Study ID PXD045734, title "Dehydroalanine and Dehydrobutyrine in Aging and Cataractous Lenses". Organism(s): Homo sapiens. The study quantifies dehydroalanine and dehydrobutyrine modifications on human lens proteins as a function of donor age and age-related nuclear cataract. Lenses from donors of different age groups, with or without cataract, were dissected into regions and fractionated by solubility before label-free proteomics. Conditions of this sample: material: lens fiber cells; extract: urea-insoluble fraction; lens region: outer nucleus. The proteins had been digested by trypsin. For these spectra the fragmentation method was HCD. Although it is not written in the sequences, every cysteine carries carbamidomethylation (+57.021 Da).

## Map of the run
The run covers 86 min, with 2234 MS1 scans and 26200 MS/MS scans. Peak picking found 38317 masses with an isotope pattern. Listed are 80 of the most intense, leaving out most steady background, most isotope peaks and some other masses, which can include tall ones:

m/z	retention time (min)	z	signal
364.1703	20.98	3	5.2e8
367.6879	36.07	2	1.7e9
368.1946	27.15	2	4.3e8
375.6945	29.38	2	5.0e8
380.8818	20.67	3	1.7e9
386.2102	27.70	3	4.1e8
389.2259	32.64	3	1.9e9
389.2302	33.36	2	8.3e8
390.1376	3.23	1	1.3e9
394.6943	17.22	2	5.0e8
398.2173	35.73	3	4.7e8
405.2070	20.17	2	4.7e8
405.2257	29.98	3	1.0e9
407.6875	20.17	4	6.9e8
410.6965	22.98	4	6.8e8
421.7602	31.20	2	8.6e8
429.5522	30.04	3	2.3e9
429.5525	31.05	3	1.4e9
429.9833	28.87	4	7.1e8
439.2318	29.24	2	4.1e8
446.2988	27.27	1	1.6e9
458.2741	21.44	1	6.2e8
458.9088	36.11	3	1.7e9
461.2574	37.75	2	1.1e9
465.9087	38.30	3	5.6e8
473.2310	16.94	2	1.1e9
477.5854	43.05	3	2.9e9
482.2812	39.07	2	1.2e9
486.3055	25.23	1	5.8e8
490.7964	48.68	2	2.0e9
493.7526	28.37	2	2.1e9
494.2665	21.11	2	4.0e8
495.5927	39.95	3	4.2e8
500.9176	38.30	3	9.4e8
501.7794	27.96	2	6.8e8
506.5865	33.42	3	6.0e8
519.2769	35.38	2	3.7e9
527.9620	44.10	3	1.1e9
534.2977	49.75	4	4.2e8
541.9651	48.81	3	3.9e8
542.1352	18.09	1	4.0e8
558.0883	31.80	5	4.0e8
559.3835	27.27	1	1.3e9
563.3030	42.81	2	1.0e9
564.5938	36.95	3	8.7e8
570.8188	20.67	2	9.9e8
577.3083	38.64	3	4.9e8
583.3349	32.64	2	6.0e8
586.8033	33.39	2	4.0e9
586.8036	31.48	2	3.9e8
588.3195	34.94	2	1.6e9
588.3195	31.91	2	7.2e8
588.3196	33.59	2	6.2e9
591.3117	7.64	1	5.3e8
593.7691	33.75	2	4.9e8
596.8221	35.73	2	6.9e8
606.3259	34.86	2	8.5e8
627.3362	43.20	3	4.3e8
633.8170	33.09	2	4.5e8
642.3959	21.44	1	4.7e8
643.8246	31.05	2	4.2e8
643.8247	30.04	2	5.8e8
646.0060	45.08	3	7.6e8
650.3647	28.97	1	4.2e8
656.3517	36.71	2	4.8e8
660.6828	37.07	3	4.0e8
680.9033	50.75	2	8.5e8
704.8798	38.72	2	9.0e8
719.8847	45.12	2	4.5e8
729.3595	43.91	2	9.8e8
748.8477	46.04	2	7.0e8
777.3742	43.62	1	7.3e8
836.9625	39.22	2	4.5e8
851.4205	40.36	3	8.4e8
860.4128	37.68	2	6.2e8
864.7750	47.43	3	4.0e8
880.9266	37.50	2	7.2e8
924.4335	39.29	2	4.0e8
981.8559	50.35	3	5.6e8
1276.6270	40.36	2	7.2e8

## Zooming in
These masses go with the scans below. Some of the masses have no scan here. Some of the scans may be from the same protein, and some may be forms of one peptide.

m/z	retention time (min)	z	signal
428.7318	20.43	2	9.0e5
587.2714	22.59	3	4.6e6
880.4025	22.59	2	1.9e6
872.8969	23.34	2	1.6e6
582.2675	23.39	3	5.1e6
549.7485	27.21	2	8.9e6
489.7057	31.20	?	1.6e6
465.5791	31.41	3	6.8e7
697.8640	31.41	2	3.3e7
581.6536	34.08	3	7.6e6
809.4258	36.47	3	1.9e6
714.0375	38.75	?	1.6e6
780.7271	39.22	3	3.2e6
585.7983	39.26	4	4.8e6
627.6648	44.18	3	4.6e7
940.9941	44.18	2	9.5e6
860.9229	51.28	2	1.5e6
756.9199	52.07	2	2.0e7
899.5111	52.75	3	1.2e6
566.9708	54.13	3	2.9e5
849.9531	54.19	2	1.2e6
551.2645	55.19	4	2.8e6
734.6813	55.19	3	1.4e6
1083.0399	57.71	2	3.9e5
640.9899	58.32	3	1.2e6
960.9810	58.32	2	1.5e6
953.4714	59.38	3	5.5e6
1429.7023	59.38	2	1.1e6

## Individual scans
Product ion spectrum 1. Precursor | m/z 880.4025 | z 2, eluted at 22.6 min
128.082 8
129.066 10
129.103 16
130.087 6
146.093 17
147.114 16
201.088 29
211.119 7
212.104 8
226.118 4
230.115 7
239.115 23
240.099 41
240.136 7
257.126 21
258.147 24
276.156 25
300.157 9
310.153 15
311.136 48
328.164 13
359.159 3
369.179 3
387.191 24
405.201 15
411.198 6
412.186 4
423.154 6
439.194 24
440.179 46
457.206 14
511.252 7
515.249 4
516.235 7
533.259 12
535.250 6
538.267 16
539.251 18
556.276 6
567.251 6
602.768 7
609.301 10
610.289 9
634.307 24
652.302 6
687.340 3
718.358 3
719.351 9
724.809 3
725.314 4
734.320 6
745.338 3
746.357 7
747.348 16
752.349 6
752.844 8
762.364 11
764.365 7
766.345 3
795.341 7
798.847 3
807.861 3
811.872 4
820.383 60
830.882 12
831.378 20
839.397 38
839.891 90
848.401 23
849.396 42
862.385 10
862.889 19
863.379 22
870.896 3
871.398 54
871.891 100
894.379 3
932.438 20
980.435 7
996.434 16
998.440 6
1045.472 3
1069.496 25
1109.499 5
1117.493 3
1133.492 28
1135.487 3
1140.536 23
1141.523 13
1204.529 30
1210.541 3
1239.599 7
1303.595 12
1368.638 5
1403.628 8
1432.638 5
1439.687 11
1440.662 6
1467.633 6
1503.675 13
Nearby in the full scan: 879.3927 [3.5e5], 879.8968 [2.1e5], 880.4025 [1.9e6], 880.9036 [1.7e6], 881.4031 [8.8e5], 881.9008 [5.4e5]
Fragment ions: 147.114 [y1 +K] | 276.156 [y2 +E] | 405.201 [y3 +E] | 533.259 [y4 +Q] | 634.307 [y5 +T] | 762.364 [y6 +Q] | 849.396 [y7 +S] | 996.434 [y8 +M[Oxidation]] | 1133.492 [y9 +H] | 567.251 [y9++] | 1204.529 [y10 +A] | 602.768 [y10++] | 1303.595 [y11 +V] | 652.302 [y11++] | 1432.638 [y12 +E] | 1503.675 [y13 +A] | 752.349 [y13++] | 257.126 [b2 +QQ] | 328.164 [b3 +A] | 457.206 [b4 +E] | 556.276 [b5 +V] | 764.365 [b7 +AH] | 998.440 [b9 +M[Oxidation]S] | 129.103 [y1-H2O] | 130.087 [y1-NH3] | 258.147 [y2-H2O] | 387.191 [y3-H2O] | 515.249 [y4-H2O] | 516.235 [y4-NH3] | 745.338 [y6-NH3] | 932.438 [y8-CH4SO] | 1069.496 [y9-CH4SO] | 535.250 [y9-CH4SO++] | 1140.536 [y10-CH4SO] | 1239.599 [y11-CH4SO] | 1368.638 [y12-CH4SO] | 1439.687 [y13-CH4SO] | 807.861 [y14-NH3++] | 239.115 [b2-H2O] | 240.099 [b2-NH3] | 310.153 [b3-H2O] | 311.136 [b3-NH3] | 439.194 [b4-H2O] | 440.179 [b4-NH3] | 538.267 [b5-H2O] | 539.251 [b5-NH3] | 609.301 [b6-H2O] | 610.289 [b6-NH3] | 746.357 [b7-H2O] | 747.348 [b7-NH3] | 894.379 [b8-NH3] | 980.435 [b9-H2O] | 1467.633 [b13-NH3] | 734.320 [b13-NH3++] | 848.401 [parent-CH4SO++] | 871.398 [parent-H2O++] | 871.891 [parent-NH3++] | 201.088 [internal AE] | 212.104 [internal QT-H2O] | 230.115 [internal QT] | 300.157 [internal AEV] | 359.159 [internal TQE] | 752.844 [y13++ 13C]
First choice: QQAEVAHM[Oxidation]SQTQEEK
Est. probability: 99%
Alternative assignments: none
Protein: Phakinin (BFSP2, Q13515)

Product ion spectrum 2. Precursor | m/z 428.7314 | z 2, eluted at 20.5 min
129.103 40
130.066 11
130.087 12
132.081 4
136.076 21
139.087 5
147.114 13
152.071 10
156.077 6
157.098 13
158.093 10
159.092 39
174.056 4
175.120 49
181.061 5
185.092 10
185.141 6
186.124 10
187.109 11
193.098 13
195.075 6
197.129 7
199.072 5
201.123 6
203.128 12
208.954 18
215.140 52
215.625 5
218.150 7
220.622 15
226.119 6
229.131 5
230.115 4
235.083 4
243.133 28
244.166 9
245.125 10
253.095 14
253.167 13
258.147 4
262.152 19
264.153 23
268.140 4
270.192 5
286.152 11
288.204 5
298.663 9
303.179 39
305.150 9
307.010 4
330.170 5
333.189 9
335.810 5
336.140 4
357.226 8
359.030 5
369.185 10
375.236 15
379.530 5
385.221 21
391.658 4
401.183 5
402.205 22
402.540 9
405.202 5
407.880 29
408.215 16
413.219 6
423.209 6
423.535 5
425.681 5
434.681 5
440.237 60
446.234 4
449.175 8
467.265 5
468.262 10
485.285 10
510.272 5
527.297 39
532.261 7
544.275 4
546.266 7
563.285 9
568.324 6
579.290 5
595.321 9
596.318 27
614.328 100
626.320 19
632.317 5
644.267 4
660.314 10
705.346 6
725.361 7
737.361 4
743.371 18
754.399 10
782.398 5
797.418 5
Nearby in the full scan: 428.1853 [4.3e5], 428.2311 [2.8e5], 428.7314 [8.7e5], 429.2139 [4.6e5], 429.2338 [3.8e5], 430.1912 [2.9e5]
Fragment ions: 175.120 [y1 +R] | 262.152 [y2 +S] | 333.189 [y3 +A] | 215.625 [y4++ +P] | 527.297 [y5 +P] | 264.153 [y5++] | 614.328 [y6 +S] | 743.371 [y7 +E] | 243.133 [b2 +LE] | 330.170 [b3 +S] | 158.093 [y1-NH3] | 245.125 [y2-NH3] | 413.219 [y4-NH3] | 510.272 [y5-NH3] | 596.318 [y6-H2O] | 298.663 [y6-H2O++] | 725.361 [y7-H2O] | 215.140 [a2]
First choice: LESPPASR
Est. probability: 99%
Alternative assignments: none
Protein: Phakinin (BFSP2, Q13515)

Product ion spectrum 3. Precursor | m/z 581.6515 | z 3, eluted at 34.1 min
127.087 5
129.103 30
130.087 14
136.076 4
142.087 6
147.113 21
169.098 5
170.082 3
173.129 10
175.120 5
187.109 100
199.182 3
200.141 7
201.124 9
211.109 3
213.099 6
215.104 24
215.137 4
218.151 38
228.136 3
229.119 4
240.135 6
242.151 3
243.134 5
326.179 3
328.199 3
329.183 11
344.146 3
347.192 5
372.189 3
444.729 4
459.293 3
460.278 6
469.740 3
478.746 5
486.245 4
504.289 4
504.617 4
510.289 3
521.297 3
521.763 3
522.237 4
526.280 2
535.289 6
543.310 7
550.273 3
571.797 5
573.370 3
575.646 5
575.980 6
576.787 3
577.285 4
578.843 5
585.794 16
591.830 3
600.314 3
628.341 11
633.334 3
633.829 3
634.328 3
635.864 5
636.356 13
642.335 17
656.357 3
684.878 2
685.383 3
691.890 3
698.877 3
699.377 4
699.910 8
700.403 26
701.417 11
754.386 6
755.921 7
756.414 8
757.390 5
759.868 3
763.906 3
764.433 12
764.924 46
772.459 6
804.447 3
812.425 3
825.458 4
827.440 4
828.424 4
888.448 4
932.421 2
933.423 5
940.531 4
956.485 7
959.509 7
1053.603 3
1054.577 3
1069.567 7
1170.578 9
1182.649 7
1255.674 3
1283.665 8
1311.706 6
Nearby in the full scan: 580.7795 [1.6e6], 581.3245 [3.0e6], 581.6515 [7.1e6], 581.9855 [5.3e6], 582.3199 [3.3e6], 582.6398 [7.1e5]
Fragment ions: 147.113 [y1 +K] | 218.151 [y2 +A] | 347.192 [y3 +Q[Deamidated]] | 460.278 [y4 +L] | 701.417 [y7 +GAL] | 772.459 [y8 +A] | 578.843 [y11++ +RVE] | 636.356 [y12++ +N[Deamidated]] | 700.403 [y13++ +K] | 764.924 [y14++ +E] | 543.310 [y15+++ +V] | 215.104 [b2 +DV] | 344.146 [b3 +E] | 372.189 [b6++ +KN[Deamidated]R] | 486.245 [b8++ +VE] | 521.763 [b9++ +A] | 550.273 [b10++ +G] | 1170.578 [b11 +A] | 585.794 [b11++] | 1283.665 [b12 +L] | 642.335 [b12++] | 698.877 [b13++ +L] | 129.103 [y1-H2O] | 130.087 [y1-NH3] | 200.141 [y2-H2O] | 201.124 [y2-NH3] | 329.183 [y3-H2O] | 691.890 [y13-NH3++] | 755.921 [y14-H2O++] | 756.414 [y14-NH3++] | 576.787 [b11-H2O++] | 577.285 [b11-NH3++] | 633.334 [b12-H2O++] | 187.109 [a2] | 1255.674 [a12] | 575.646 [parent-H2O+++] | 575.980 [parent-NH3+++] | 211.109 [internal VE-H2O] | 229.119 [internal VE] | 242.151 [internal GAL] | 243.134 [internal LQ[Deamidated]] | 699.377 [b13++ 13C]
First choice: DVEKN[Deamidated]RVEAGALLQ[Deamidated]AK
Est. probability: 98%
Alternative assignments: none
Protein: Phakinin (BFSP2, Q13515)

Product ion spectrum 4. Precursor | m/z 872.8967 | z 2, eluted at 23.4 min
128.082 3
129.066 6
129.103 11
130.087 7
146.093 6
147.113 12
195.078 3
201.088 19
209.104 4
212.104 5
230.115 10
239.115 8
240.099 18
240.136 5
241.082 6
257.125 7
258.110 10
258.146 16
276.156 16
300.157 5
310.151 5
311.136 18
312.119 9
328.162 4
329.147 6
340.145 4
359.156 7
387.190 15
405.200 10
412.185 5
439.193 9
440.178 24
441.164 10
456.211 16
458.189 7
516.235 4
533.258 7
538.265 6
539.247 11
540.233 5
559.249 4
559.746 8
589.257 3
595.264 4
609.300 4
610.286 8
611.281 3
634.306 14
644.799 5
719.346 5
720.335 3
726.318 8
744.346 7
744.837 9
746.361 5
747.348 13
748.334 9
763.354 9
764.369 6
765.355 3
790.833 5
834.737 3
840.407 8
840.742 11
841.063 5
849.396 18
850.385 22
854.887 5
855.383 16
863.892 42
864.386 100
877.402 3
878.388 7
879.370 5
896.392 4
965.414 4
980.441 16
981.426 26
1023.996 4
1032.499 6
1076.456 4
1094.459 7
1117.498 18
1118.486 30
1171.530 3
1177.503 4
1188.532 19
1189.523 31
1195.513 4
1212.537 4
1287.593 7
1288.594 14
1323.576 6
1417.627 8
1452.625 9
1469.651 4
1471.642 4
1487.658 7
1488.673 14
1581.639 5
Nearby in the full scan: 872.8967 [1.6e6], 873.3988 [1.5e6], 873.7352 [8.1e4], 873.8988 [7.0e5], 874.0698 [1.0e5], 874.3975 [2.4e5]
Against scan 1, the neutral mass is about 15.01 Da lighter. Recurring here: that scan's b2, b3, b7, y1, y2, y3, y4 and y5. Moved by the same mass, divided by the ion's charge: that scan's y8 to 981.426, y9 to 1118.486, y9++ to 559.746, y10 to 1189.523, y10++ to 595.264.
Fragment ions: 147.113 [y1 +K] | 276.156 [y2 +E] | 405.200 [y3 +E] | 533.258 [y4 +Q] | 634.306 [y5 +T] | 763.354 [y6 +Q[Deamidated]] | 850.385 [y7 +S] | 981.426 [y8 +M] | 1118.486 [y9 +H] | 559.746 [y9++] | 1189.523 [y10 +A] | 595.264 [y10++] | 1288.594 [y11 +V] | 644.799 [y11++] | 1417.627 [y12 +E] | 1488.673 [y13 +A] | 744.837 [y13++] | 257.125 [b2 +QQ] | 328.162 [b3 +A] | 764.369 [b7] | 1212.537 [b11] | 1469.651 [b13 +QE] | 129.103 [y1-H2O] | 130.087 [y1-NH3] | 258.146 [y2-H2O] | 387.190 [y3-H2O] | 516.235 [y4-NH3] | 1471.642 [y13-NH3] | 239.115 [b2-H2O] | 240.099 [b2-NH3] | 310.151 [b3-H2O] | 311.136 [b3-NH3] | 439.193 [b4-H2O] | 440.178 [b4-NH3] | 538.265 [b5-H2O] | 539.247 [b5-NH3] | 609.300 [b6-H2O] | 610.286 [b6-NH3] | 746.361 [b7-H2O] | 747.348 [b7-NH3] | 877.402 [b8-H2O] | 878.388 [b8-NH3] | 965.414 [b9-NH3] | 1094.459 [b10-NH3] | 1195.513 [b11-NH3] | 1323.576 [b12-NH3] | 1452.625 [b13-NH3] | 726.318 [b13-H2O++] | 1581.639 [b14-NH3] | 790.833 [b14-H2O++] | 863.892 [parent-H2O++] | 864.386 [parent-NH3++] | 201.088 [internal AE] | 209.104 [internal AH] | 212.104 [internal TQ-H2O] | 230.115 [internal TQ] | 258.110 [internal QE] | 300.157 [internal AEV] | 329.147 [internal QAE] | 340.145 [internal AHM] | 359.156 [internal Q[Deamidated]TQ]
First choice: QQAEVAHMSQ[Deamidated]TQEEK
Est. probability: 98%
Alternative assignments: none
Protein: Phakinin (BFSP2, Q13515)

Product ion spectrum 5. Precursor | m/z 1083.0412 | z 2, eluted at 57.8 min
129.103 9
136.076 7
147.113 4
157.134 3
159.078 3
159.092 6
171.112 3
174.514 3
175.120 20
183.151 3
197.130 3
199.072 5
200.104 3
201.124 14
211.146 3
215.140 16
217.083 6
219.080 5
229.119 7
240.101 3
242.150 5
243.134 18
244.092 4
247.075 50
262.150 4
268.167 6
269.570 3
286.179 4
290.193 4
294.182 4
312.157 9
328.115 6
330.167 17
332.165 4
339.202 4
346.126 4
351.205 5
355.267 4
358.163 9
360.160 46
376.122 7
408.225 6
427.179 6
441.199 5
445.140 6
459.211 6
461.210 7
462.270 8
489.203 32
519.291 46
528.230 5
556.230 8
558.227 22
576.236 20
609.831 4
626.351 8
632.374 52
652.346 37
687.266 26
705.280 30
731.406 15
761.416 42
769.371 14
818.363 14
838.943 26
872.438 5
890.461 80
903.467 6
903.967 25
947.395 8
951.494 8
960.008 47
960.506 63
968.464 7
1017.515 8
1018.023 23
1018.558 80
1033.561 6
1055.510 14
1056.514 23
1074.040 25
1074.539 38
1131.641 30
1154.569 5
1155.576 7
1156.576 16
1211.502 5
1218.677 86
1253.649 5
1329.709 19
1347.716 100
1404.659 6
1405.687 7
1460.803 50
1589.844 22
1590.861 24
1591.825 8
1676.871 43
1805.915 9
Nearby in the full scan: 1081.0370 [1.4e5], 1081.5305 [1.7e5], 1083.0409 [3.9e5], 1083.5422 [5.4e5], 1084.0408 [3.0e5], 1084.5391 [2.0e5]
Fragment ions: 175.120 [y1 +R] | 262.150 [y2 +S] | 462.270 [y4 +SL] | 519.291 [y5 +G] | 632.374 [y6 +L] | 761.416 [y7 +E] | 890.461 [y8 +E] | 1018.558 [y9 +K] | 1131.641 [y10 +L] | 1218.677 [y11 +S] | 1347.716 [y12 +E] | 1460.803 [y13 +I] | 1589.844 [y14 +Q[Deamidated]] | 1676.871 [y15 +S] | 838.943 [y15++] | 1805.915 [y16 +E] | 903.467 [y16++] | 960.008 [y17++ +L] | 1017.515 [y18++ +D] | 247.075 [b2 +MD] | 360.160 [b3 +L] | 489.203 [b4 +E] | 576.236 [b5 +S] | 705.280 [b6 +Q[Deamidated]] | 818.363 [b7 +I] | 1404.659 [b12] | 1329.709 [y12-H2O] | 951.494 [y17-NH3++] | 558.227 [b5-H2O] | 687.266 [b6-H2O] | 219.080 [a2] | 332.165 [a3] | 461.210 [a4] | 1074.040 [parent-H2O++] | 171.112 [internal LG] | 199.072 [internal ES-H2O] | 201.124 [internal SL] | 215.140 [internal LE-CO] | 217.083 [internal ES] | 229.119 [internal DL] | 243.134 [internal LE] | 312.157 [internal LES-H2O] | 328.115 [internal ESQ[Deamidated]-H2O] | 330.167 [internal LES] | 346.126 [internal ESQ[Deamidated]] | 358.163 [internal DLE] | 459.211 [internal LESQ[Deamidated]] | 960.506 [y17++ 13C] | 1074.539 [parent-H2O++ 13C] | 1590.861 [y14 13C]
First choice: MDLESQ[Deamidated]IESLKEELGSLSR
Est. probability: 99%
Alternative assignments: none
Protein: Phakinin (BFSP2, Q13515)

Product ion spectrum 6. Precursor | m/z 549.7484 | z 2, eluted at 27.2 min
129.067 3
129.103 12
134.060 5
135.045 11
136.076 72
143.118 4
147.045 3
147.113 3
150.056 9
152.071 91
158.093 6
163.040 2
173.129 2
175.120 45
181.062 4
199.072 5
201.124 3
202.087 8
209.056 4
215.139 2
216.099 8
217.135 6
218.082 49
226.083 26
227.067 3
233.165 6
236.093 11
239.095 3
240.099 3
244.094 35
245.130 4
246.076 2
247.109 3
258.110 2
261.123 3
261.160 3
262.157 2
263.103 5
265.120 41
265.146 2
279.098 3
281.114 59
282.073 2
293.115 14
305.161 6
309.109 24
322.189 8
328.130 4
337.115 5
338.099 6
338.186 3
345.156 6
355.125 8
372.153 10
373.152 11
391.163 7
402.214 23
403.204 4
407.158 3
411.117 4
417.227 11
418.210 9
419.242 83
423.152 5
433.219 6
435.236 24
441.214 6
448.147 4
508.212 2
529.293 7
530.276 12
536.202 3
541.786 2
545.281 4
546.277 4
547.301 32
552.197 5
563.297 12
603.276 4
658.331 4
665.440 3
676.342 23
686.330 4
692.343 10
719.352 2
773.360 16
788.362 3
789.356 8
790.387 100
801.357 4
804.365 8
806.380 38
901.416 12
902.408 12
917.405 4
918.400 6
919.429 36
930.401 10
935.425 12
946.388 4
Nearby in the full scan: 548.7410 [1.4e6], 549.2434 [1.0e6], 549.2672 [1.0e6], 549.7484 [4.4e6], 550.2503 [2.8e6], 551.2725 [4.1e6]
Fragment ions: no ion series assigned
First choice: unassigned

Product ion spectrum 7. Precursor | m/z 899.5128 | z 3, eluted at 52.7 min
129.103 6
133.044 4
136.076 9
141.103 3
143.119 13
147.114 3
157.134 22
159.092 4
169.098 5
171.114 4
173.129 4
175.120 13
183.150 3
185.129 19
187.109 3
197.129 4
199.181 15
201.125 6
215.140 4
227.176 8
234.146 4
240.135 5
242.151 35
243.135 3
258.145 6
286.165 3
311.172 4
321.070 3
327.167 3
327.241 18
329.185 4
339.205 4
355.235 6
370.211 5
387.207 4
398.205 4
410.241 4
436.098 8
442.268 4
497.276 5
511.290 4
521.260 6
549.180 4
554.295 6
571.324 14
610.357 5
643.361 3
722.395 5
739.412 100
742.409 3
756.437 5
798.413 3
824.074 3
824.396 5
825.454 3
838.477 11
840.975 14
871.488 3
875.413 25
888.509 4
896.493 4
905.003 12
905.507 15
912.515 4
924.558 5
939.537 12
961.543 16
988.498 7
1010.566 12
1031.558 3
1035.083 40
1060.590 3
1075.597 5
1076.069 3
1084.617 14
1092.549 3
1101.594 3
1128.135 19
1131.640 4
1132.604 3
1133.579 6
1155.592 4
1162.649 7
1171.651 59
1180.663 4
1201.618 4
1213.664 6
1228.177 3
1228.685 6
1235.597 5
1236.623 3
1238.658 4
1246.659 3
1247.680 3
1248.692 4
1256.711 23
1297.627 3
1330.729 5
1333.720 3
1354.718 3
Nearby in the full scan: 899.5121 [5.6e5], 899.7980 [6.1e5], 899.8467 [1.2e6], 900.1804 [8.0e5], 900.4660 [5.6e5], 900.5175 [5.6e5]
Fragment ions: 175.120 [y1 +R] | 571.324 [y5] | 286.165 [y5++] | 739.412 [y7 +PA] | 370.211 [y7++] | 838.477 [y8 +V] | 939.537 [y9 +T] | 1010.566 [y10 +A] | 1180.663 [y12 +GL] | 840.975 [y17++] | 905.003 [y18++ +Q] | 961.543 [y19++ +L] | 1035.083 [y20++ +F] | 1084.617 [y21++ +V] | 1128.135 [y22++ +S] | 1171.651 [y23++ +S] | 1256.711 [y25++ +GI] | 185.129 [b2 +AL] | 242.151 [b3 +G] | 355.235 [b4 +I] | 442.268 [b5 +S] | 554.295 [y5-NH3] | 497.276 [y10-NH3++] | 896.493 [y18-NH3++] | 511.290 [b6-H2O] | 610.357 [b7-H2O] | 1131.640 [b24-H2O++] | 157.134 [a2] | 327.241 [a4] | 141.103 [internal PA-CO] | 143.119 [internal LG-CO] | 169.098 [internal PA] | 171.114 [internal LG] | 173.129 [internal IS-CO] | 187.109 [internal SV] | 197.129 [internal VP] | 201.125 [internal IS] | 215.140 [internal LE-CO] | 240.135 [internal GIS-H2O] | 243.135 [internal LE] | 258.145 [internal GIS] | 329.185 [internal SGLA] | 339.205 [internal APGL] | 905.507 [y18++ 13C]
First choice: ALGISSVFLQGLRSSGLATVPAPGLER
Est. probability: 99%
Alternative assignments: none
Protein: Phakinin (BFSP2, Q13515)

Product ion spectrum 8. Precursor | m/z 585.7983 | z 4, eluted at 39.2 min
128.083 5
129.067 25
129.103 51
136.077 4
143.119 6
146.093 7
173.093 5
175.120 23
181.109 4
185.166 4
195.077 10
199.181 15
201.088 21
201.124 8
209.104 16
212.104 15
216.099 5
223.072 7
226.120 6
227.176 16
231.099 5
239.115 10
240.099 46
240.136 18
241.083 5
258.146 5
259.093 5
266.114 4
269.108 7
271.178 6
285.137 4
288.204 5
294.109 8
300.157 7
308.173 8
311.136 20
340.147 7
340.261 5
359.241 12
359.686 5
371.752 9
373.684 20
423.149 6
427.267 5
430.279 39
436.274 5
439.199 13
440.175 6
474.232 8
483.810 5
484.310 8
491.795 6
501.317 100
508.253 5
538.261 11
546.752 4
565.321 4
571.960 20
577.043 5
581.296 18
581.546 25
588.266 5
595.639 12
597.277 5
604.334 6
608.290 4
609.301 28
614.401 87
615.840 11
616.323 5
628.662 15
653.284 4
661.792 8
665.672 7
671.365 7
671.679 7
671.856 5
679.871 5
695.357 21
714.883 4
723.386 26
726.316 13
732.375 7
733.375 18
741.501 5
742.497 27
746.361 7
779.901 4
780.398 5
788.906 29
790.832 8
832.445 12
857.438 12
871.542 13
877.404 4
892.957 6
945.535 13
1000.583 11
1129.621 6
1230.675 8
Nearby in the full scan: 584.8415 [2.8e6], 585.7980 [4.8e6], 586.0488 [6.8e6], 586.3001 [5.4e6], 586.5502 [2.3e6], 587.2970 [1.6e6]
Compared with scan 4, the neutral mass is about 595.39 Da heavier. Moved by the same mass, divided by the ion's charge: scan 4's y1 to 742.497 (y7 here), y2 to 871.542 (y8 here), y3 to 1000.583 (y9 here), y9++ to 857.438 (y15++ here), y10++ to 892.957 (y16++ here).
Fragment ions: 175.120 [y1 +R] | 288.204 [y2 +L] | 359.241 [y3 +A] | 430.279 [y4 +A] | 501.317 [y5 +A] | 614.401 [y6 +L] | 742.497 [y7 +K] | 371.752 [y7++] | 871.542 [y8 +E] | 436.274 [y8++] | 1000.583 [y9 +E] | 1129.621 [y10 +Q[Deamidated]] | 565.321 [y10++] | 1230.675 [y11 +T] | 615.840 [y11++] | 679.871 [y12++ +Q] | 723.386 [y13++ +S] | 788.906 [y14++ +M] | 857.438 [y15++ +H] | 571.960 [y15+++] | 892.957 [y16++ +A] | 595.639 [y16+++] | 628.662 [y17+++ +V] | 671.679 [y18+++ +E] | 695.357 [y19+++ +A] | 271.178 [y2-NH3] | 427.267 [y8-H2O++] | 491.795 [y9-H2O++] | 779.901 [y14-H2O++] | 780.398 [y14-NH3++] | 239.115 [b2-H2O] | 240.099 [b2-NH3] | 311.136 [b3-NH3] | 439.199 [b4-H2O] | 440.175 [b4-NH3] | 538.261 [b5-H2O] | 609.301 [b6-H2O] | 746.361 [b7-H2O] | 373.684 [b7-H2O++] | 877.404 [b8-H2O] | 546.752 [b10-H2O++] | 597.277 [b11-H2O++] | 661.792 [b12-H2O++] | 726.316 [b13-H2O++] | 790.832 [b14-H2O++] | 581.296 [parent-H2O++++] | 581.546 [parent-NH3++++] | 173.093 [internal AE-CO] | 181.109 [internal AH-CO] | 201.088 [internal AE] | 209.104 [internal AH] | 216.099 [internal SQ] | 231.099 [internal TQ[Deamidated]] | 240.136 [internal EK-H2O] | 241.083 [internal Q[Deamidated]E-H2O] | 258.146 [internal EK] | 259.093 [internal Q[Deamidated]E] | 269.108 [internal HM] | 300.157 [internal AEV] | 308.173 [internal VAH] | 340.147 [internal AHM]
First choice: QQAEVAHMSQTQ[Deamidated]EEKLAAALR
Est. probability: 99%
Alternative assignments: none
Protein: Phakinin (BFSP2, Q13515)

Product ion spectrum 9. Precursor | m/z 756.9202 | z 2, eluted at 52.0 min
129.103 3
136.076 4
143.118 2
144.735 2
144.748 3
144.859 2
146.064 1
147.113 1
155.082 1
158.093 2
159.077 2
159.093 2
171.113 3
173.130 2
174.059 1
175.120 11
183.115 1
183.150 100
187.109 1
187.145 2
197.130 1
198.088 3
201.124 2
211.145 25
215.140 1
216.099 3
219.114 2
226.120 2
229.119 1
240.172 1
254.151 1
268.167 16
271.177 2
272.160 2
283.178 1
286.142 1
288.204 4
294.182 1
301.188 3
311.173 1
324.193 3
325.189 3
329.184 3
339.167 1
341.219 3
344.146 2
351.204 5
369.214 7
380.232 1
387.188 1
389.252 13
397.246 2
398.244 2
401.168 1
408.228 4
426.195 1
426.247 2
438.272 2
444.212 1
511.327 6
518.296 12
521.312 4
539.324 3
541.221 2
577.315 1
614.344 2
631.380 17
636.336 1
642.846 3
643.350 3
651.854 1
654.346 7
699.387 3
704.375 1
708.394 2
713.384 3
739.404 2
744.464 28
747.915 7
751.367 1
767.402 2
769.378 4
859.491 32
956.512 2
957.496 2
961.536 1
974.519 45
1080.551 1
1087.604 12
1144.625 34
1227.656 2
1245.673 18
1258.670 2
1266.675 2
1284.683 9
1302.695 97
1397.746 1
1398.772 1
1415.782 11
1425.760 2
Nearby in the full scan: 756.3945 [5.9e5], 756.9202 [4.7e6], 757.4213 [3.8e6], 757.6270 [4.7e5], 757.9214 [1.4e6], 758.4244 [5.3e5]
Fragment ions: 175.120 [y1 +R] | 288.204 [y2 +I] | 389.252 [y3 +T] | 518.296 [y4 +E] | 631.380 [y5 +L] | 744.464 [y6 +I] | 859.491 [y7 +D] | 974.519 [y8 +D] | 1087.604 [y9 +L] | 1144.625 [y10 +G] | 1245.673 [y11 +T] | 1302.695 [y12 +G] | 651.854 [y12++] | 1415.782 [y13 +I] | 708.394 [y13++] | 211.145 [b2 +PI] | 268.167 [b3 +G] | 369.214 [b4 +T] | 539.324 [b6 +GL] | 654.346 [b7 +D] | 769.378 [b8 +D] | 158.093 [y1-NH3] | 271.177 [y2-NH3] | 956.512 [y8-H2O] | 957.496 [y8-NH3] | 1227.656 [y11-H2O] | 1284.683 [y12-H2O] | 642.846 [y12-H2O++] | 699.387 [y13-H2O++] | 351.204 [b4-H2O] | 408.228 [b5-H2O] | 521.312 [b6-H2O] | 636.336 [b7-H2O] | 751.367 [b8-H2O] | 183.150 [a2] | 240.172 [a3] | 341.219 [a4] | 511.327 [a6] | 747.915 [parent-H2O++] | 143.118 [internal IG-CO] | 159.077 [internal GT] | 171.113 [internal IG] | 187.145 [internal TI-CO] | 197.130 [internal TI-H2O] | 198.088 [internal GTG-H2O] | 201.124 [internal LD-CO] | 215.140 [internal TI] | 216.099 [internal GTG] | 229.119 [internal LD] | 254.151 [internal IGT-H2O] | 272.160 [internal IGT] | 286.142 [internal GLD] | 329.184 [internal IGTG] | 344.146 [internal LDD] | 387.188 [internal TGLD] | 401.168 [internal GLDD] | 643.350 [y12-H2O++ 13C]
First choice: PIGTGLDDILETIR
Est. probability: 99%
Alternative assignments: none
Protein: Phakinin (BFSP2, Q13515)

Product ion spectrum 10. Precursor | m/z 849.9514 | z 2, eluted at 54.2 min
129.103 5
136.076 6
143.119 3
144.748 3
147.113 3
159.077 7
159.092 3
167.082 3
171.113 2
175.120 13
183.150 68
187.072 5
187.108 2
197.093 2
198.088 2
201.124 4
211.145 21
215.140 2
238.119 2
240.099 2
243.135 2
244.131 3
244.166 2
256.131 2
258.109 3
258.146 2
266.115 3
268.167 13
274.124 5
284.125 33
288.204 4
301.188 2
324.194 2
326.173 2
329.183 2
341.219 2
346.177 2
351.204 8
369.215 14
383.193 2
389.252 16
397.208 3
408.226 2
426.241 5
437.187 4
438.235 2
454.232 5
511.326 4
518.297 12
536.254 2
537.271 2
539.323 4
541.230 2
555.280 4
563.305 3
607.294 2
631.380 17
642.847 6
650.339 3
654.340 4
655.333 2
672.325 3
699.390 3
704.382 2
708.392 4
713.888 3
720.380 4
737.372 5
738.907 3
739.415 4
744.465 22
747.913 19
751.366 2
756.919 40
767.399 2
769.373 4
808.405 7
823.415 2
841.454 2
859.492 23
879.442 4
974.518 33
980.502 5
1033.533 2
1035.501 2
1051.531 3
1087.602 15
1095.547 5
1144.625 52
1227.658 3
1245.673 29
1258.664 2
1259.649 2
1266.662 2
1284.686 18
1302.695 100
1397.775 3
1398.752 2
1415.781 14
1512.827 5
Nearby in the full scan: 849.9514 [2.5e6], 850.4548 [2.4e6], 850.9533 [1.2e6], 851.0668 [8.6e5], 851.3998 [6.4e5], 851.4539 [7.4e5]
Compared with scan 9, this peptide measures about 186.06 Da heavier. Recurring here: that scan's y7, y8, y9, y10, y11, y12, y13 and y13++. Moved by the same mass: that scan's b2 to 397.208 (b4 here), b3 to 454.232 (b5 here), b4 to 555.280 (b6 here).
Fragment ions: 175.120 [y1 +R] | 288.204 [y2 +I] | 389.252 [y3 +T] | 518.297 [y4 +E] | 631.380 [y5 +L] | 744.465 [y6 +I] | 859.492 [y7 +D] | 974.518 [y8 +D] | 1087.602 [y9 +L] | 1144.625 [y10 +G] | 1245.673 [y11 +T] | 1302.695 [y12 +G] | 1415.781 [y13 +I] | 708.392 [y13++] | 1512.827 [y14 +P] | 756.919 [y14++] | 187.072 [b2 +DA] | 284.125 [b3 +P] | 397.208 [b4 +I] | 454.232 [b5 +G] | 555.280 [b6 +T] | 1227.658 [y11-H2O] | 1284.686 [y12-H2O] | 642.847 [y12-H2O++] | 1397.775 [y13-H2O] | 1398.752 [y13-NH3] | 699.390 [y13-H2O++] | 747.913 [y14-H2O++] | 266.115 [b3-H2O] | 537.271 [b6-H2O] | 159.077 [a2] | 256.131 [a3] | 369.215 [a4] | 143.119 [internal IG-CO] | 171.113 [internal IG] | 183.150 [internal PI-CO] | 211.145 [internal PI] | 215.140 [internal TI] | 243.135 [internal LE] | 268.167 [internal PIG] | 329.183 [internal IGTG] | 539.323 [internal PIGTGL]
First choice: DAPIGTGLDDILETIR
Est. probability: 99%
Alternative assignments: none
Protein: Phakinin (BFSP2, Q13515)

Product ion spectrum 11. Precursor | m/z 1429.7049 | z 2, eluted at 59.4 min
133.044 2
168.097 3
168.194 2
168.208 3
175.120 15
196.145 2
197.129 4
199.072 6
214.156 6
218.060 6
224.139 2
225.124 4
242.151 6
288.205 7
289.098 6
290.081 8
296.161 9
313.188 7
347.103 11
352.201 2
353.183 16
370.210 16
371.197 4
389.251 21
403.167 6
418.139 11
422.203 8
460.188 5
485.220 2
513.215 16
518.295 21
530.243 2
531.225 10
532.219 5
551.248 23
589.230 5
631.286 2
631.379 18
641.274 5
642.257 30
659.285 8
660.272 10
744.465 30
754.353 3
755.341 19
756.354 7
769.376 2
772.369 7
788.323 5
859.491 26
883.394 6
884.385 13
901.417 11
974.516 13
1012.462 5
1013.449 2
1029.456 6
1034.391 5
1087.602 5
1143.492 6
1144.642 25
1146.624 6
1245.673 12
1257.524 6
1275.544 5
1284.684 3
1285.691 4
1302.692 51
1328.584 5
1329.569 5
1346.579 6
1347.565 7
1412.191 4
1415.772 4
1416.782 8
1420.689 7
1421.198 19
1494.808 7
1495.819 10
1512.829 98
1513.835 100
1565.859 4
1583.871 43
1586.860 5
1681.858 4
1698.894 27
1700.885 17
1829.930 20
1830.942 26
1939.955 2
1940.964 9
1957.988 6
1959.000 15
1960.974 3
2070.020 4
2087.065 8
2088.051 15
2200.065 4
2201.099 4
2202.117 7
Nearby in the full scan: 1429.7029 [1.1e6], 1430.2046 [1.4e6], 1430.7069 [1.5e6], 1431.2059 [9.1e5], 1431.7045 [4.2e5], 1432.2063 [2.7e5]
Against scan 10, the neutral mass is about 1159.51 Da heavier. Shared peaks include that scan's y6, y7, y8, y9, y11, y12, y13 and y14. Shifted by that mass: that scan's b2 to 1346.579 (b12 here).
Fragment ions: 175.120 [y1 +R] | 288.205 [y2 +I] | 389.251 [y3 +T] | 518.295 [y4 +E] | 631.379 [y5 +L] | 744.465 [y6 +I] | 859.491 [y7 +D] | 974.516 [y8 +D] | 1087.602 [y9 +L] | 1245.673 [y11 +TG] | 1302.692 [y12 +G] | 1415.772 [y13 +I] | 1512.829 [y14 +P] | 1583.871 [y15 +A] | 1698.894 [y16 +D] | 1829.930 [y17 +M] | 1957.988 [y18 +Q] | 242.151 [b2 +QL] | 313.188 [b3 +A] | 370.210 [b4 +G] | 530.243 [b5 +C] | 659.285 [b6 +E] | 772.369 [b7 +L] | 901.417 [b8 +E] | 1275.544 [b11 +QMD] | 1346.579 [b12 +A] | 1284.684 [y12-H2O] | 1494.808 [y14-H2O] | 1495.819 [y14-NH3] | 1565.859 [y15-H2O] | 1681.858 [y16-NH3] | 1940.964 [y18-NH3] | 2070.020 [y19-NH3] | 224.139 [b2-H2O] | 225.124 [b2-NH3] | 296.161 [b3-NH3] | 352.201 [b4-H2O] | 353.183 [b4-NH3] | 513.215 [b5-NH3] | 641.274 [b6-H2O] | 642.257 [b6-NH3] | 754.353 [b7-H2O] | 755.341 [b7-NH3] | 883.394 [b8-H2O] | 884.385 [b8-NH3] | 1143.492 [b10-NH3] | 1257.524 [b11-H2O] | 214.156 [a2] | 631.286 [a6] | 1420.689 [parent-H2O++] | 1421.198 [parent-NH3++] | 218.060 [internal GC] | 289.098 [internal AGC] | 290.081 [internal CE] | 347.103 [internal GCE] | 371.197 [internal LEQ] | 403.167 [internal CEL] | 418.139 [internal AGCE] | 460.188 [internal GCEL] | 133.044 [imm(C(cam))] | 1285.691 [y12-H2O 13C] | 1513.835 [y14 13C] | 1830.942 [y17 13C] | 1959.000 [y18 13C]
First choice: QLAGCELEQMDAPIGTGLDDILETIR
Est. probability: 99%
Alternative assignments: none
Protein: Phakinin (BFSP2, Q13515)

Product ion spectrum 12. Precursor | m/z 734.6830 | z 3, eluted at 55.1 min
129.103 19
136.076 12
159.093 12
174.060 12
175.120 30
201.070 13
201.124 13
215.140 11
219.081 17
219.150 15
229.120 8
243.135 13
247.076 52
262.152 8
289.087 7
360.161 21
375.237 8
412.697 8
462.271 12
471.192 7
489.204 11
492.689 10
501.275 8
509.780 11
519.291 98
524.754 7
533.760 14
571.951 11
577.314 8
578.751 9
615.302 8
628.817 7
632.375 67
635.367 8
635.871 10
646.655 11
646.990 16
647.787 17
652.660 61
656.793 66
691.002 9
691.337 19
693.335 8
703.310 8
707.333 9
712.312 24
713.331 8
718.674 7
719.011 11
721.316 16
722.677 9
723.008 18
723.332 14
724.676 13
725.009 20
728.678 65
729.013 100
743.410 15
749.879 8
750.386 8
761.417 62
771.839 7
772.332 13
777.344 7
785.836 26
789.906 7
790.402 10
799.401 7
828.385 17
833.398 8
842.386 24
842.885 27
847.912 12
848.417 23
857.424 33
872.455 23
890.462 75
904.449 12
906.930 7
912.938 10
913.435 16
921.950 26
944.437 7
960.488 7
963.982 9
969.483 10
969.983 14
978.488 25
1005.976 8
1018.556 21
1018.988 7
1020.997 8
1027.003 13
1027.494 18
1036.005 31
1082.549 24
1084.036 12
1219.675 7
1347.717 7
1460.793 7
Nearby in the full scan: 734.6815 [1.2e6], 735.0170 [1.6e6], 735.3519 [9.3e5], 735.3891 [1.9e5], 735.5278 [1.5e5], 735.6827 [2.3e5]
Against scan 5, the neutral mass is about 36.96 Da heavier. Shared peaks include that scan's y1, y2, y4, y5, y6, y7, y8 and y9. Shifted by that mass, divided by the ion's charge: scan 5's y15++ to 857.424, y16++ to 921.950, y17++ to 978.488, y18++ to 1036.005.
Fragment ions: 175.120 [y1 +R] | 262.152 [y2 +S] | 375.237 [y3 +L] | 462.271 [y4 +S] | 519.291 [y5 +G] | 632.375 [y6 +L] | 761.417 [y7 +E] | 890.462 [y8 +E] | 1018.556 [y9 +K] | 509.780 [y9++] | 693.335 [y12++ +E[Cation:Ca]SL] | 749.879 [y13++ +I] | 857.424 [y15++ +SQ] | 921.950 [y16++ +E] | 978.488 [y17++ +L] | 652.660 [y17+++] | 1036.005 [y18++ +D] | 691.002 [y18+++] | 247.076 [b2 +MD] | 360.161 [b3 +L] | 489.204 [b4 +E] | 656.793 [b11++] | 721.316 [b12++ +E] | 785.836 [b13++ +E] | 842.386 [b14++ +L] | 501.275 [y5-H2O] | 743.410 [y7-H2O] | 872.455 [y8-H2O] | 848.417 [y15-H2O++] | 912.938 [y16-H2O++] | 913.435 [y16-NH3++] | 969.483 [y17-H2O++] | 969.983 [y17-NH3++] | 1027.003 [y18-H2O++] | 1027.494 [y18-NH3++] | 471.192 [b4-H2O] | 647.787 [b11-H2O++] | 712.312 [b12-H2O++] | 219.081 [a2] | 728.678 [parent-H2O+++] | 729.013 [parent-NH3+++] | 201.124 [internal SL] | 215.140 [internal LE-CO] | 229.120 [internal DL] | 243.135 [internal LE] | 691.337 [y18+++ 13C] | 750.386 [y13++ 13C] | 842.885 [b14++ 13C]
First choice: MDLESQIESLKEELGSLSR plus a calcium ion in place of two protons (+37.947 Da), site not determined
Est. probability: 90%
Alternative assignments: none
Protein: Phakinin (BFSP2, Q13515)

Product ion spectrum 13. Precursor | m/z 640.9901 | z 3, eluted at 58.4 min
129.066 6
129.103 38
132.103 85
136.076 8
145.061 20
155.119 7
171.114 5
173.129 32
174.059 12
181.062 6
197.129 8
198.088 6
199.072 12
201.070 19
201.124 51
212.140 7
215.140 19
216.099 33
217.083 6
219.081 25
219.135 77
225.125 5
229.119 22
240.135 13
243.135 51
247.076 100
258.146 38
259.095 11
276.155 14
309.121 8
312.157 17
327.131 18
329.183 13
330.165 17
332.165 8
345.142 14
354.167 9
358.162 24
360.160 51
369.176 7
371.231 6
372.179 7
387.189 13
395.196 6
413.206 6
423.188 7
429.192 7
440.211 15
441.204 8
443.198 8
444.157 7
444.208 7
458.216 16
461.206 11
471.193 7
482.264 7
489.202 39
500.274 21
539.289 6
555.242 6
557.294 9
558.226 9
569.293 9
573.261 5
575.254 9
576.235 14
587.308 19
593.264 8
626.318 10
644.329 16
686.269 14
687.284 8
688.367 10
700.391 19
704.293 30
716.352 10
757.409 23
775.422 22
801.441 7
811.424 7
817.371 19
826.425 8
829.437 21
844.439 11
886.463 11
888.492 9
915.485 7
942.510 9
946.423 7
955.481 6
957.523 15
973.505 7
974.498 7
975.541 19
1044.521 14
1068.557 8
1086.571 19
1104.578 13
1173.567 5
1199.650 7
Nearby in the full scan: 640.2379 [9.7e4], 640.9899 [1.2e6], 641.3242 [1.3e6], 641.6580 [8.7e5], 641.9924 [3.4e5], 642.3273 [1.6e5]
Against scan 5, this peptide measures about 244.12 Da lighter. Recurring here: scan 5's b2, b3, b4 and b5.
Fragment ions: 132.103 [y1 +L] | 219.135 [y2 +S] | 276.155 [y3 +G] | 775.422 [y7] | 975.541 [y9 +SL] | 1104.578 [y10 +E] | 247.076 [b2 +MD] | 360.160 [b3 +L] | 489.202 [b4 +E] | 576.235 [b5 +S] | 704.293 [b6 +Q] | 817.371 [b7 +I] | 946.423 [b8 +E] | 201.124 [y2-H2O] | 258.146 [y3-H2O] | 371.231 [y4-H2O] | 500.274 [y5-H2O] | 757.409 [y7-H2O] | 957.523 [y9-H2O] | 1086.571 [y10-H2O] | 1199.650 [y11-H2O] | 829.437 [y15-NH3++] | 471.193 [b4-H2O] | 558.226 [b5-H2O] | 219.081 [a2] | 332.165 [a3] | 461.206 [a4] | 145.061 [internal GS] | 171.114 [internal LG] | 198.088 [internal SQ-H2O] | 199.072 [internal ES-H2O] | 215.140 [internal LE-CO] | 216.099 [internal SQ] | 217.083 [internal ES] | 225.125 [internal LE-H2O] | 229.119 [internal DL] | 243.135 [internal LE] | 259.095 [internal EE] | 312.157 [internal LES-H2O] | 327.131 [internal ESQ-H2O] | 329.183 [internal SQI] | 330.165 [internal LES] | 345.142 [internal ESQ] | 354.167 [internal EEL-H2O] | 358.162 [internal DLE] | 369.176 [internal KEE-H2O] | 372.179 [internal EEL] | 387.189 [internal KEE]
First choice: MDLESQIESLKEELGSL
Est. probability: 99%
Alternative assignments: none
Protein: Phakinin (BFSP2, Q13515)

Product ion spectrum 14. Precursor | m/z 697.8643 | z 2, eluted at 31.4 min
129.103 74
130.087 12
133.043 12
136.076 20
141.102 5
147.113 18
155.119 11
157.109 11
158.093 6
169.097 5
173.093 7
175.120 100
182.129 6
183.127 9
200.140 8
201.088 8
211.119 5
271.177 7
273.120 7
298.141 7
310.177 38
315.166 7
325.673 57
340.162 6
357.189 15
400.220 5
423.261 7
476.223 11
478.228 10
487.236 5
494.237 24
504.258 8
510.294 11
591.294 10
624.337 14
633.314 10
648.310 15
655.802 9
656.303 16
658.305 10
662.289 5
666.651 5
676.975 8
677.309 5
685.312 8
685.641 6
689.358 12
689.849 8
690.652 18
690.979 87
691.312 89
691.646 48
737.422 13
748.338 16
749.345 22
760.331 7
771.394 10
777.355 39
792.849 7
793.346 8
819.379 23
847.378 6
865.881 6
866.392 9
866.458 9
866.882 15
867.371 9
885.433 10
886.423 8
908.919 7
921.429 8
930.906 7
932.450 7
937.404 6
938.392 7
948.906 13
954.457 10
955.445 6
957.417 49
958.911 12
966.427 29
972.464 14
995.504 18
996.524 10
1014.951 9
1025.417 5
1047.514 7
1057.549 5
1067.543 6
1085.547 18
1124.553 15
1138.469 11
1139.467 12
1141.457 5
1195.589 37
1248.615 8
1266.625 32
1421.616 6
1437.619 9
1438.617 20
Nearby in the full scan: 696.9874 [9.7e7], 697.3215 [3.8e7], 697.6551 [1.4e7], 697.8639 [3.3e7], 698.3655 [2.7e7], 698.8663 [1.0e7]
Fragment ions: 147.113 [y1 +K] | 310.177 [y2 +Y] | 423.261 [y3 +L] | 510.294 [y4 +S] | 624.337 [y5 +N] | 737.422 [y6 +I] | 866.458 [y7 +E] | 995.504 [y8 +E] | 1124.553 [y9 +E] | 1195.589 [y10 +A] | 1266.625 [y11 +A] | 200.140 [b2 +KA] | 271.177 [b3 +A] | 400.220 [b4 +E] | 658.305 [b6 +EE] | 771.394 [b7 +I] | 885.433 [b8 +N] | 972.464 [b9 +S] | 1085.547 [b10 +L] | 1248.615 [b11 +Y] | 129.103 [y1-H2O] | 130.087 [y1-NH3] | 182.129 [b2-H2O] | 954.457 [b9-H2O] | 955.445 [b9-NH3] | 478.228 [b9-NH3++] | 1067.543 [b10-H2O] | 1057.549 [a10] | 315.166 [internal INS] | 136.076 [imm(Y)]
First choice: KAAEEEINSLYK
Est. probability: 99%
Alternative assignments: none
Protein: Phakinin (BFSP2, Q13515)
Likely interfering peptide: RAEFSGECSNLADRGFDR [z=3] - 175.120 [y1] | 357.189 [b3] | 494.237 [y4] | 504.258 [b4] | 591.294 [b5] | 648.310 [b6] | 777.355 [b7] | 1138.469 [b10] | 1437.619 [b13]

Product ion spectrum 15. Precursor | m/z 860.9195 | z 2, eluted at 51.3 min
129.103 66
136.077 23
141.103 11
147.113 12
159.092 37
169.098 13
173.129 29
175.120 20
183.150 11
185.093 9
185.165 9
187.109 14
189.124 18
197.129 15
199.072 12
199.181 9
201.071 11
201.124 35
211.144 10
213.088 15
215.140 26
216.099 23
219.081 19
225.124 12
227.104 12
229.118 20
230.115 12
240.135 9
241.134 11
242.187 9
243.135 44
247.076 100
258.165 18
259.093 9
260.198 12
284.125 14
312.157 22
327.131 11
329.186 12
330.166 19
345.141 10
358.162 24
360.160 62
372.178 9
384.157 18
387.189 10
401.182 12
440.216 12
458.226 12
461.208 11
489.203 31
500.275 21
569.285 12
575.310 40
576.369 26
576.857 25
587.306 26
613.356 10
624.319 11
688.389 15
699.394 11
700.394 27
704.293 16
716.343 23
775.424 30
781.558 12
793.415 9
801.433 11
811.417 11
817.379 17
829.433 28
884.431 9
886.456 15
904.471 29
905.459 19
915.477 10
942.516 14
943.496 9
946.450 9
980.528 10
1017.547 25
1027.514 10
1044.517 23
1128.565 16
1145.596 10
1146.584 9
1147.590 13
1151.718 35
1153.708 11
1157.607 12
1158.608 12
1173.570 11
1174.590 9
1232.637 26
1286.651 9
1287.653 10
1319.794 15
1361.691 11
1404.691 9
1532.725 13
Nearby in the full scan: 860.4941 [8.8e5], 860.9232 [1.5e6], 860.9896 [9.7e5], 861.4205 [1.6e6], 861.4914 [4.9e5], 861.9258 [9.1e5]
Against scan 13, this peptide measures about 200.12 Da lighter. Shared peaks include that scan's b2, b3, b4, b6 and b7. Moved by the same mass: that scan's y7 to 575.310 (y5 here), y9 to 775.424 (y7 here), y10 to 904.471 (y8 here).
Fragment ions: 189.124 [y2 +LG] | 575.310 [y5 +KEE] | 688.389 [y6 +L] | 775.424 [y7 +S] | 904.471 [y8 +E] | 1017.547 [y9 +I] | 1145.596 [y10 +Q] | 1232.637 [y11 +S] | 1361.691 [y12 +E] | 247.076 [b2 +MD] | 360.160 [b3 +L] | 489.203 [b4 +E] | 704.293 [b6 +SQ] | 817.379 [b7 +I] | 1532.725 [b13] | 886.456 [y8-H2O] | 500.275 [y9-H2O++] | 219.081 [a2] | 461.208 [a4] | 312.157 [internal LES-H2O] | 327.131 [internal ESQ-H2O] | 329.186 [internal SQI] | 330.166 [internal LES] | 345.141 [internal ESQ] | 358.162 [internal DLE] | 372.178 [internal EEL] | 387.189 [internal KEE] | 458.226 [internal LESQ]
First choice: MDLESQIESLKEELG
Est. probability: 99%
Alternative assignments: none
Protein: Phakinin (BFSP2, Q13515)

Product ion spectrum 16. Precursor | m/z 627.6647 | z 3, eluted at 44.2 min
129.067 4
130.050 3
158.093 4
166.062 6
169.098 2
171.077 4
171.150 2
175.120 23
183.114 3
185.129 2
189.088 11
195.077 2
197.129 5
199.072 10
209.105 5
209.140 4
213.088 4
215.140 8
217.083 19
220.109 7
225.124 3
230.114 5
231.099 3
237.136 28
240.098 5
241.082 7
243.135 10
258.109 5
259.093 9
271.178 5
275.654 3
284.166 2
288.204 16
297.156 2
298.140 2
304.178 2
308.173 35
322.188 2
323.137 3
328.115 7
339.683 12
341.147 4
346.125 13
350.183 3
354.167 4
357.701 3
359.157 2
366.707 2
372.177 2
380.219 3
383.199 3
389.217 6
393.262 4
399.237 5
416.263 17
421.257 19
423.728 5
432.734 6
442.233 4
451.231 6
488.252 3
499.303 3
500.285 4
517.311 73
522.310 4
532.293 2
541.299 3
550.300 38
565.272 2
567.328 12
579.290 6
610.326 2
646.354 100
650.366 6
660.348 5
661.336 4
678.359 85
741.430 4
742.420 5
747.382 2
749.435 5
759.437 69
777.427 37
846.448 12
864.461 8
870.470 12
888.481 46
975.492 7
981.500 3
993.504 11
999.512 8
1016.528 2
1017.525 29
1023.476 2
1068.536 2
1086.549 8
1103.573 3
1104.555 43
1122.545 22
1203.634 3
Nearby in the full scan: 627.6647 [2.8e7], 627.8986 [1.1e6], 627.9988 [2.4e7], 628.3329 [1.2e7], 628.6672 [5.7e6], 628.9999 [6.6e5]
Fragment ions: 175.120 [y1 +R] | 288.204 [y2 +L] | 416.263 [y3 +Q] | 517.311 [y4 +T] | 646.354 [y5 +E] | 759.437 [y6 +L] | 380.219 [y6++] | 888.481 [y7 +E] | 1017.525 [y8 +Q[Deamidated]] | 1104.555 [y9 +S] | 1203.634 [y10 +V] | 237.136 [b2 +VH] | 308.173 [b3 +A] | 421.257 [b4 +L] | 550.300 [b5 +E] | 275.654 [b5++] | 678.359 [b6 +Q] | 339.683 [b6++] | 777.427 [b7 +V] | 389.217 [b7++] | 864.461 [b8 +S] | 432.734 [b8++] | 993.504 [b9 +Q[Deamidated]] | 1122.545 [b10 +E] | 158.093 [y1-NH3] | 271.178 [y2-NH3] | 399.237 [y3-NH3] | 499.303 [y4-H2O] | 500.285 [y4-NH3] | 741.430 [y6-H2O] | 870.470 [y7-H2O] | 999.512 [y8-H2O] | 1086.549 [y9-H2O] | 532.293 [b5-H2O] | 660.348 [b6-H2O] | 661.336 [b6-NH3] | 846.448 [b8-H2O] | 423.728 [b8-H2O++] | 975.492 [b9-H2O] | 488.252 [b9-H2O++] | 209.140 [a2] | 393.262 [a4] | 650.366 [a6] | 749.435 [a7] | 185.129 [internal AL] | 189.088 [internal SQ[Deamidated]-CO] | 199.072 [internal SQ[Deamidated]-H2O] | 209.105 [internal HA] | 213.088 [internal ET-H2O] | 215.140 [internal LE-CO] | 217.083 [internal SQ[Deamidated]] | 225.124 [internal LE-H2O] | 230.114 [internal TQ] | 231.099 [internal ET] | 240.098 [internal EQ-H2O] | 241.082 [internal Q[Deamidated]E-H2O] | 243.135 [internal LE] | 258.109 [internal EQ] | 259.093 [internal Q[Deamidated]E] | 322.188 [internal HAL] | 328.115 [internal SQ[Deamidated]E-H2O] | 341.147 [internal ETQ-H2O] | 346.125 [internal SQ[Deamidated]E] | 354.167 [internal Q[Deamidated]EL-H2O] | 359.157 [internal ETQ] | 372.177 [internal Q[Deamidated]EL] | 442.233 [internal ALEQ] | 451.231 [internal HALE]
First choice: VHALEQVSQ[Deamidated]ELETQLR
Est. probability: 99%
Alternative assignments: none
Protein: Phakinin (BFSP2, Q13515)

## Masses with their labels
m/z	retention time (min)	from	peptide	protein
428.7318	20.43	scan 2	LESPPASR	BFSP2
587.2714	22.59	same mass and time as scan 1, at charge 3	QQAEVAHM[Oxidation]SQTQEEK	BFSP2
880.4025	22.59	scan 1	QQAEVAHM[Oxidation]SQTQEEK	BFSP2
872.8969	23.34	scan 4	QQAEVAHMSQ[Deamidated]TQEEK	BFSP2
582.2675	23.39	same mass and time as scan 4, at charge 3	QQAEVAHMSQ[Deamidated]TQEEK	BFSP2
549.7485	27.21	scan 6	unassigned	-
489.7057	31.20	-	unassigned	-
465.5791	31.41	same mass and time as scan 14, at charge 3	KAAEEEINSLYK	BFSP2
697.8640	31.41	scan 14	KAAEEEINSLYK	BFSP2
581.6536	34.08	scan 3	DVEKN[Deamidated]RVEAGALLQ[Deamidated]AK	BFSP2
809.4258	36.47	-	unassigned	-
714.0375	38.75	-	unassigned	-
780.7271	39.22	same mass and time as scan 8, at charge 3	QQAEVAHMSQTQ[Deamidated]EEKLAAALR	BFSP2
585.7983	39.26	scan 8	QQAEVAHMSQTQ[Deamidated]EEKLAAALR	BFSP2
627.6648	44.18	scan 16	VHALEQVSQ[Deamidated]ELETQLR	BFSP2
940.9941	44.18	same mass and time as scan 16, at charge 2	VHALEQVSQ[Deamidated]ELETQLR	BFSP2
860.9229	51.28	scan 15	MDLESQIESLKEELG	BFSP2
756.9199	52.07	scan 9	PIGTGLDDILETIR	BFSP2
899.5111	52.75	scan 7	ALGISSVFLQGLRSSGLATVPAPGLER	BFSP2
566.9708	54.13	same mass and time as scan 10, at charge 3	DAPIGTGLDDILETIR	BFSP2
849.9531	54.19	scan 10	DAPIGTGLDDILETIR	BFSP2
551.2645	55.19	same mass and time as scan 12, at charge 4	MDLESQIESLKEELGSLSR with a calcium ion in place of two protons (+37.947 Da); the site is not settled	BFSP2
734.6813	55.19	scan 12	MDLESQIESLKEELGSLSR with a calcium ion in place of two protons (+37.947 Da) (unlocalised)	BFSP2
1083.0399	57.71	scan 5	MDLESQ[Deamidated]IESLKEELGSLSR	BFSP2
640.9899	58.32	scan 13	MDLESQIESLKEELGSL	BFSP2
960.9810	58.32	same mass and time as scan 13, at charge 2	MDLESQIESLKEELGSL	BFSP2
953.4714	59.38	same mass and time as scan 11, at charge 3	QLAGCELEQMDAPIGTGLDDILETIR	BFSP2
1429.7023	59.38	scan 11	QLAGCELEQMDAPIGTGLDDILETIR	BFSP2

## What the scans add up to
- Scans 1, 2, 3, 4, 5, 7, 8, 9, 10, 11, 12, 13, 14, 15 and 16: 13 peptides of Phakinin (BFSP2, Q13515). These scans cover residues 36-43, 77-103, 122-137, 200-211, 221-239, 251-276 and 282-318 of its 415 residues.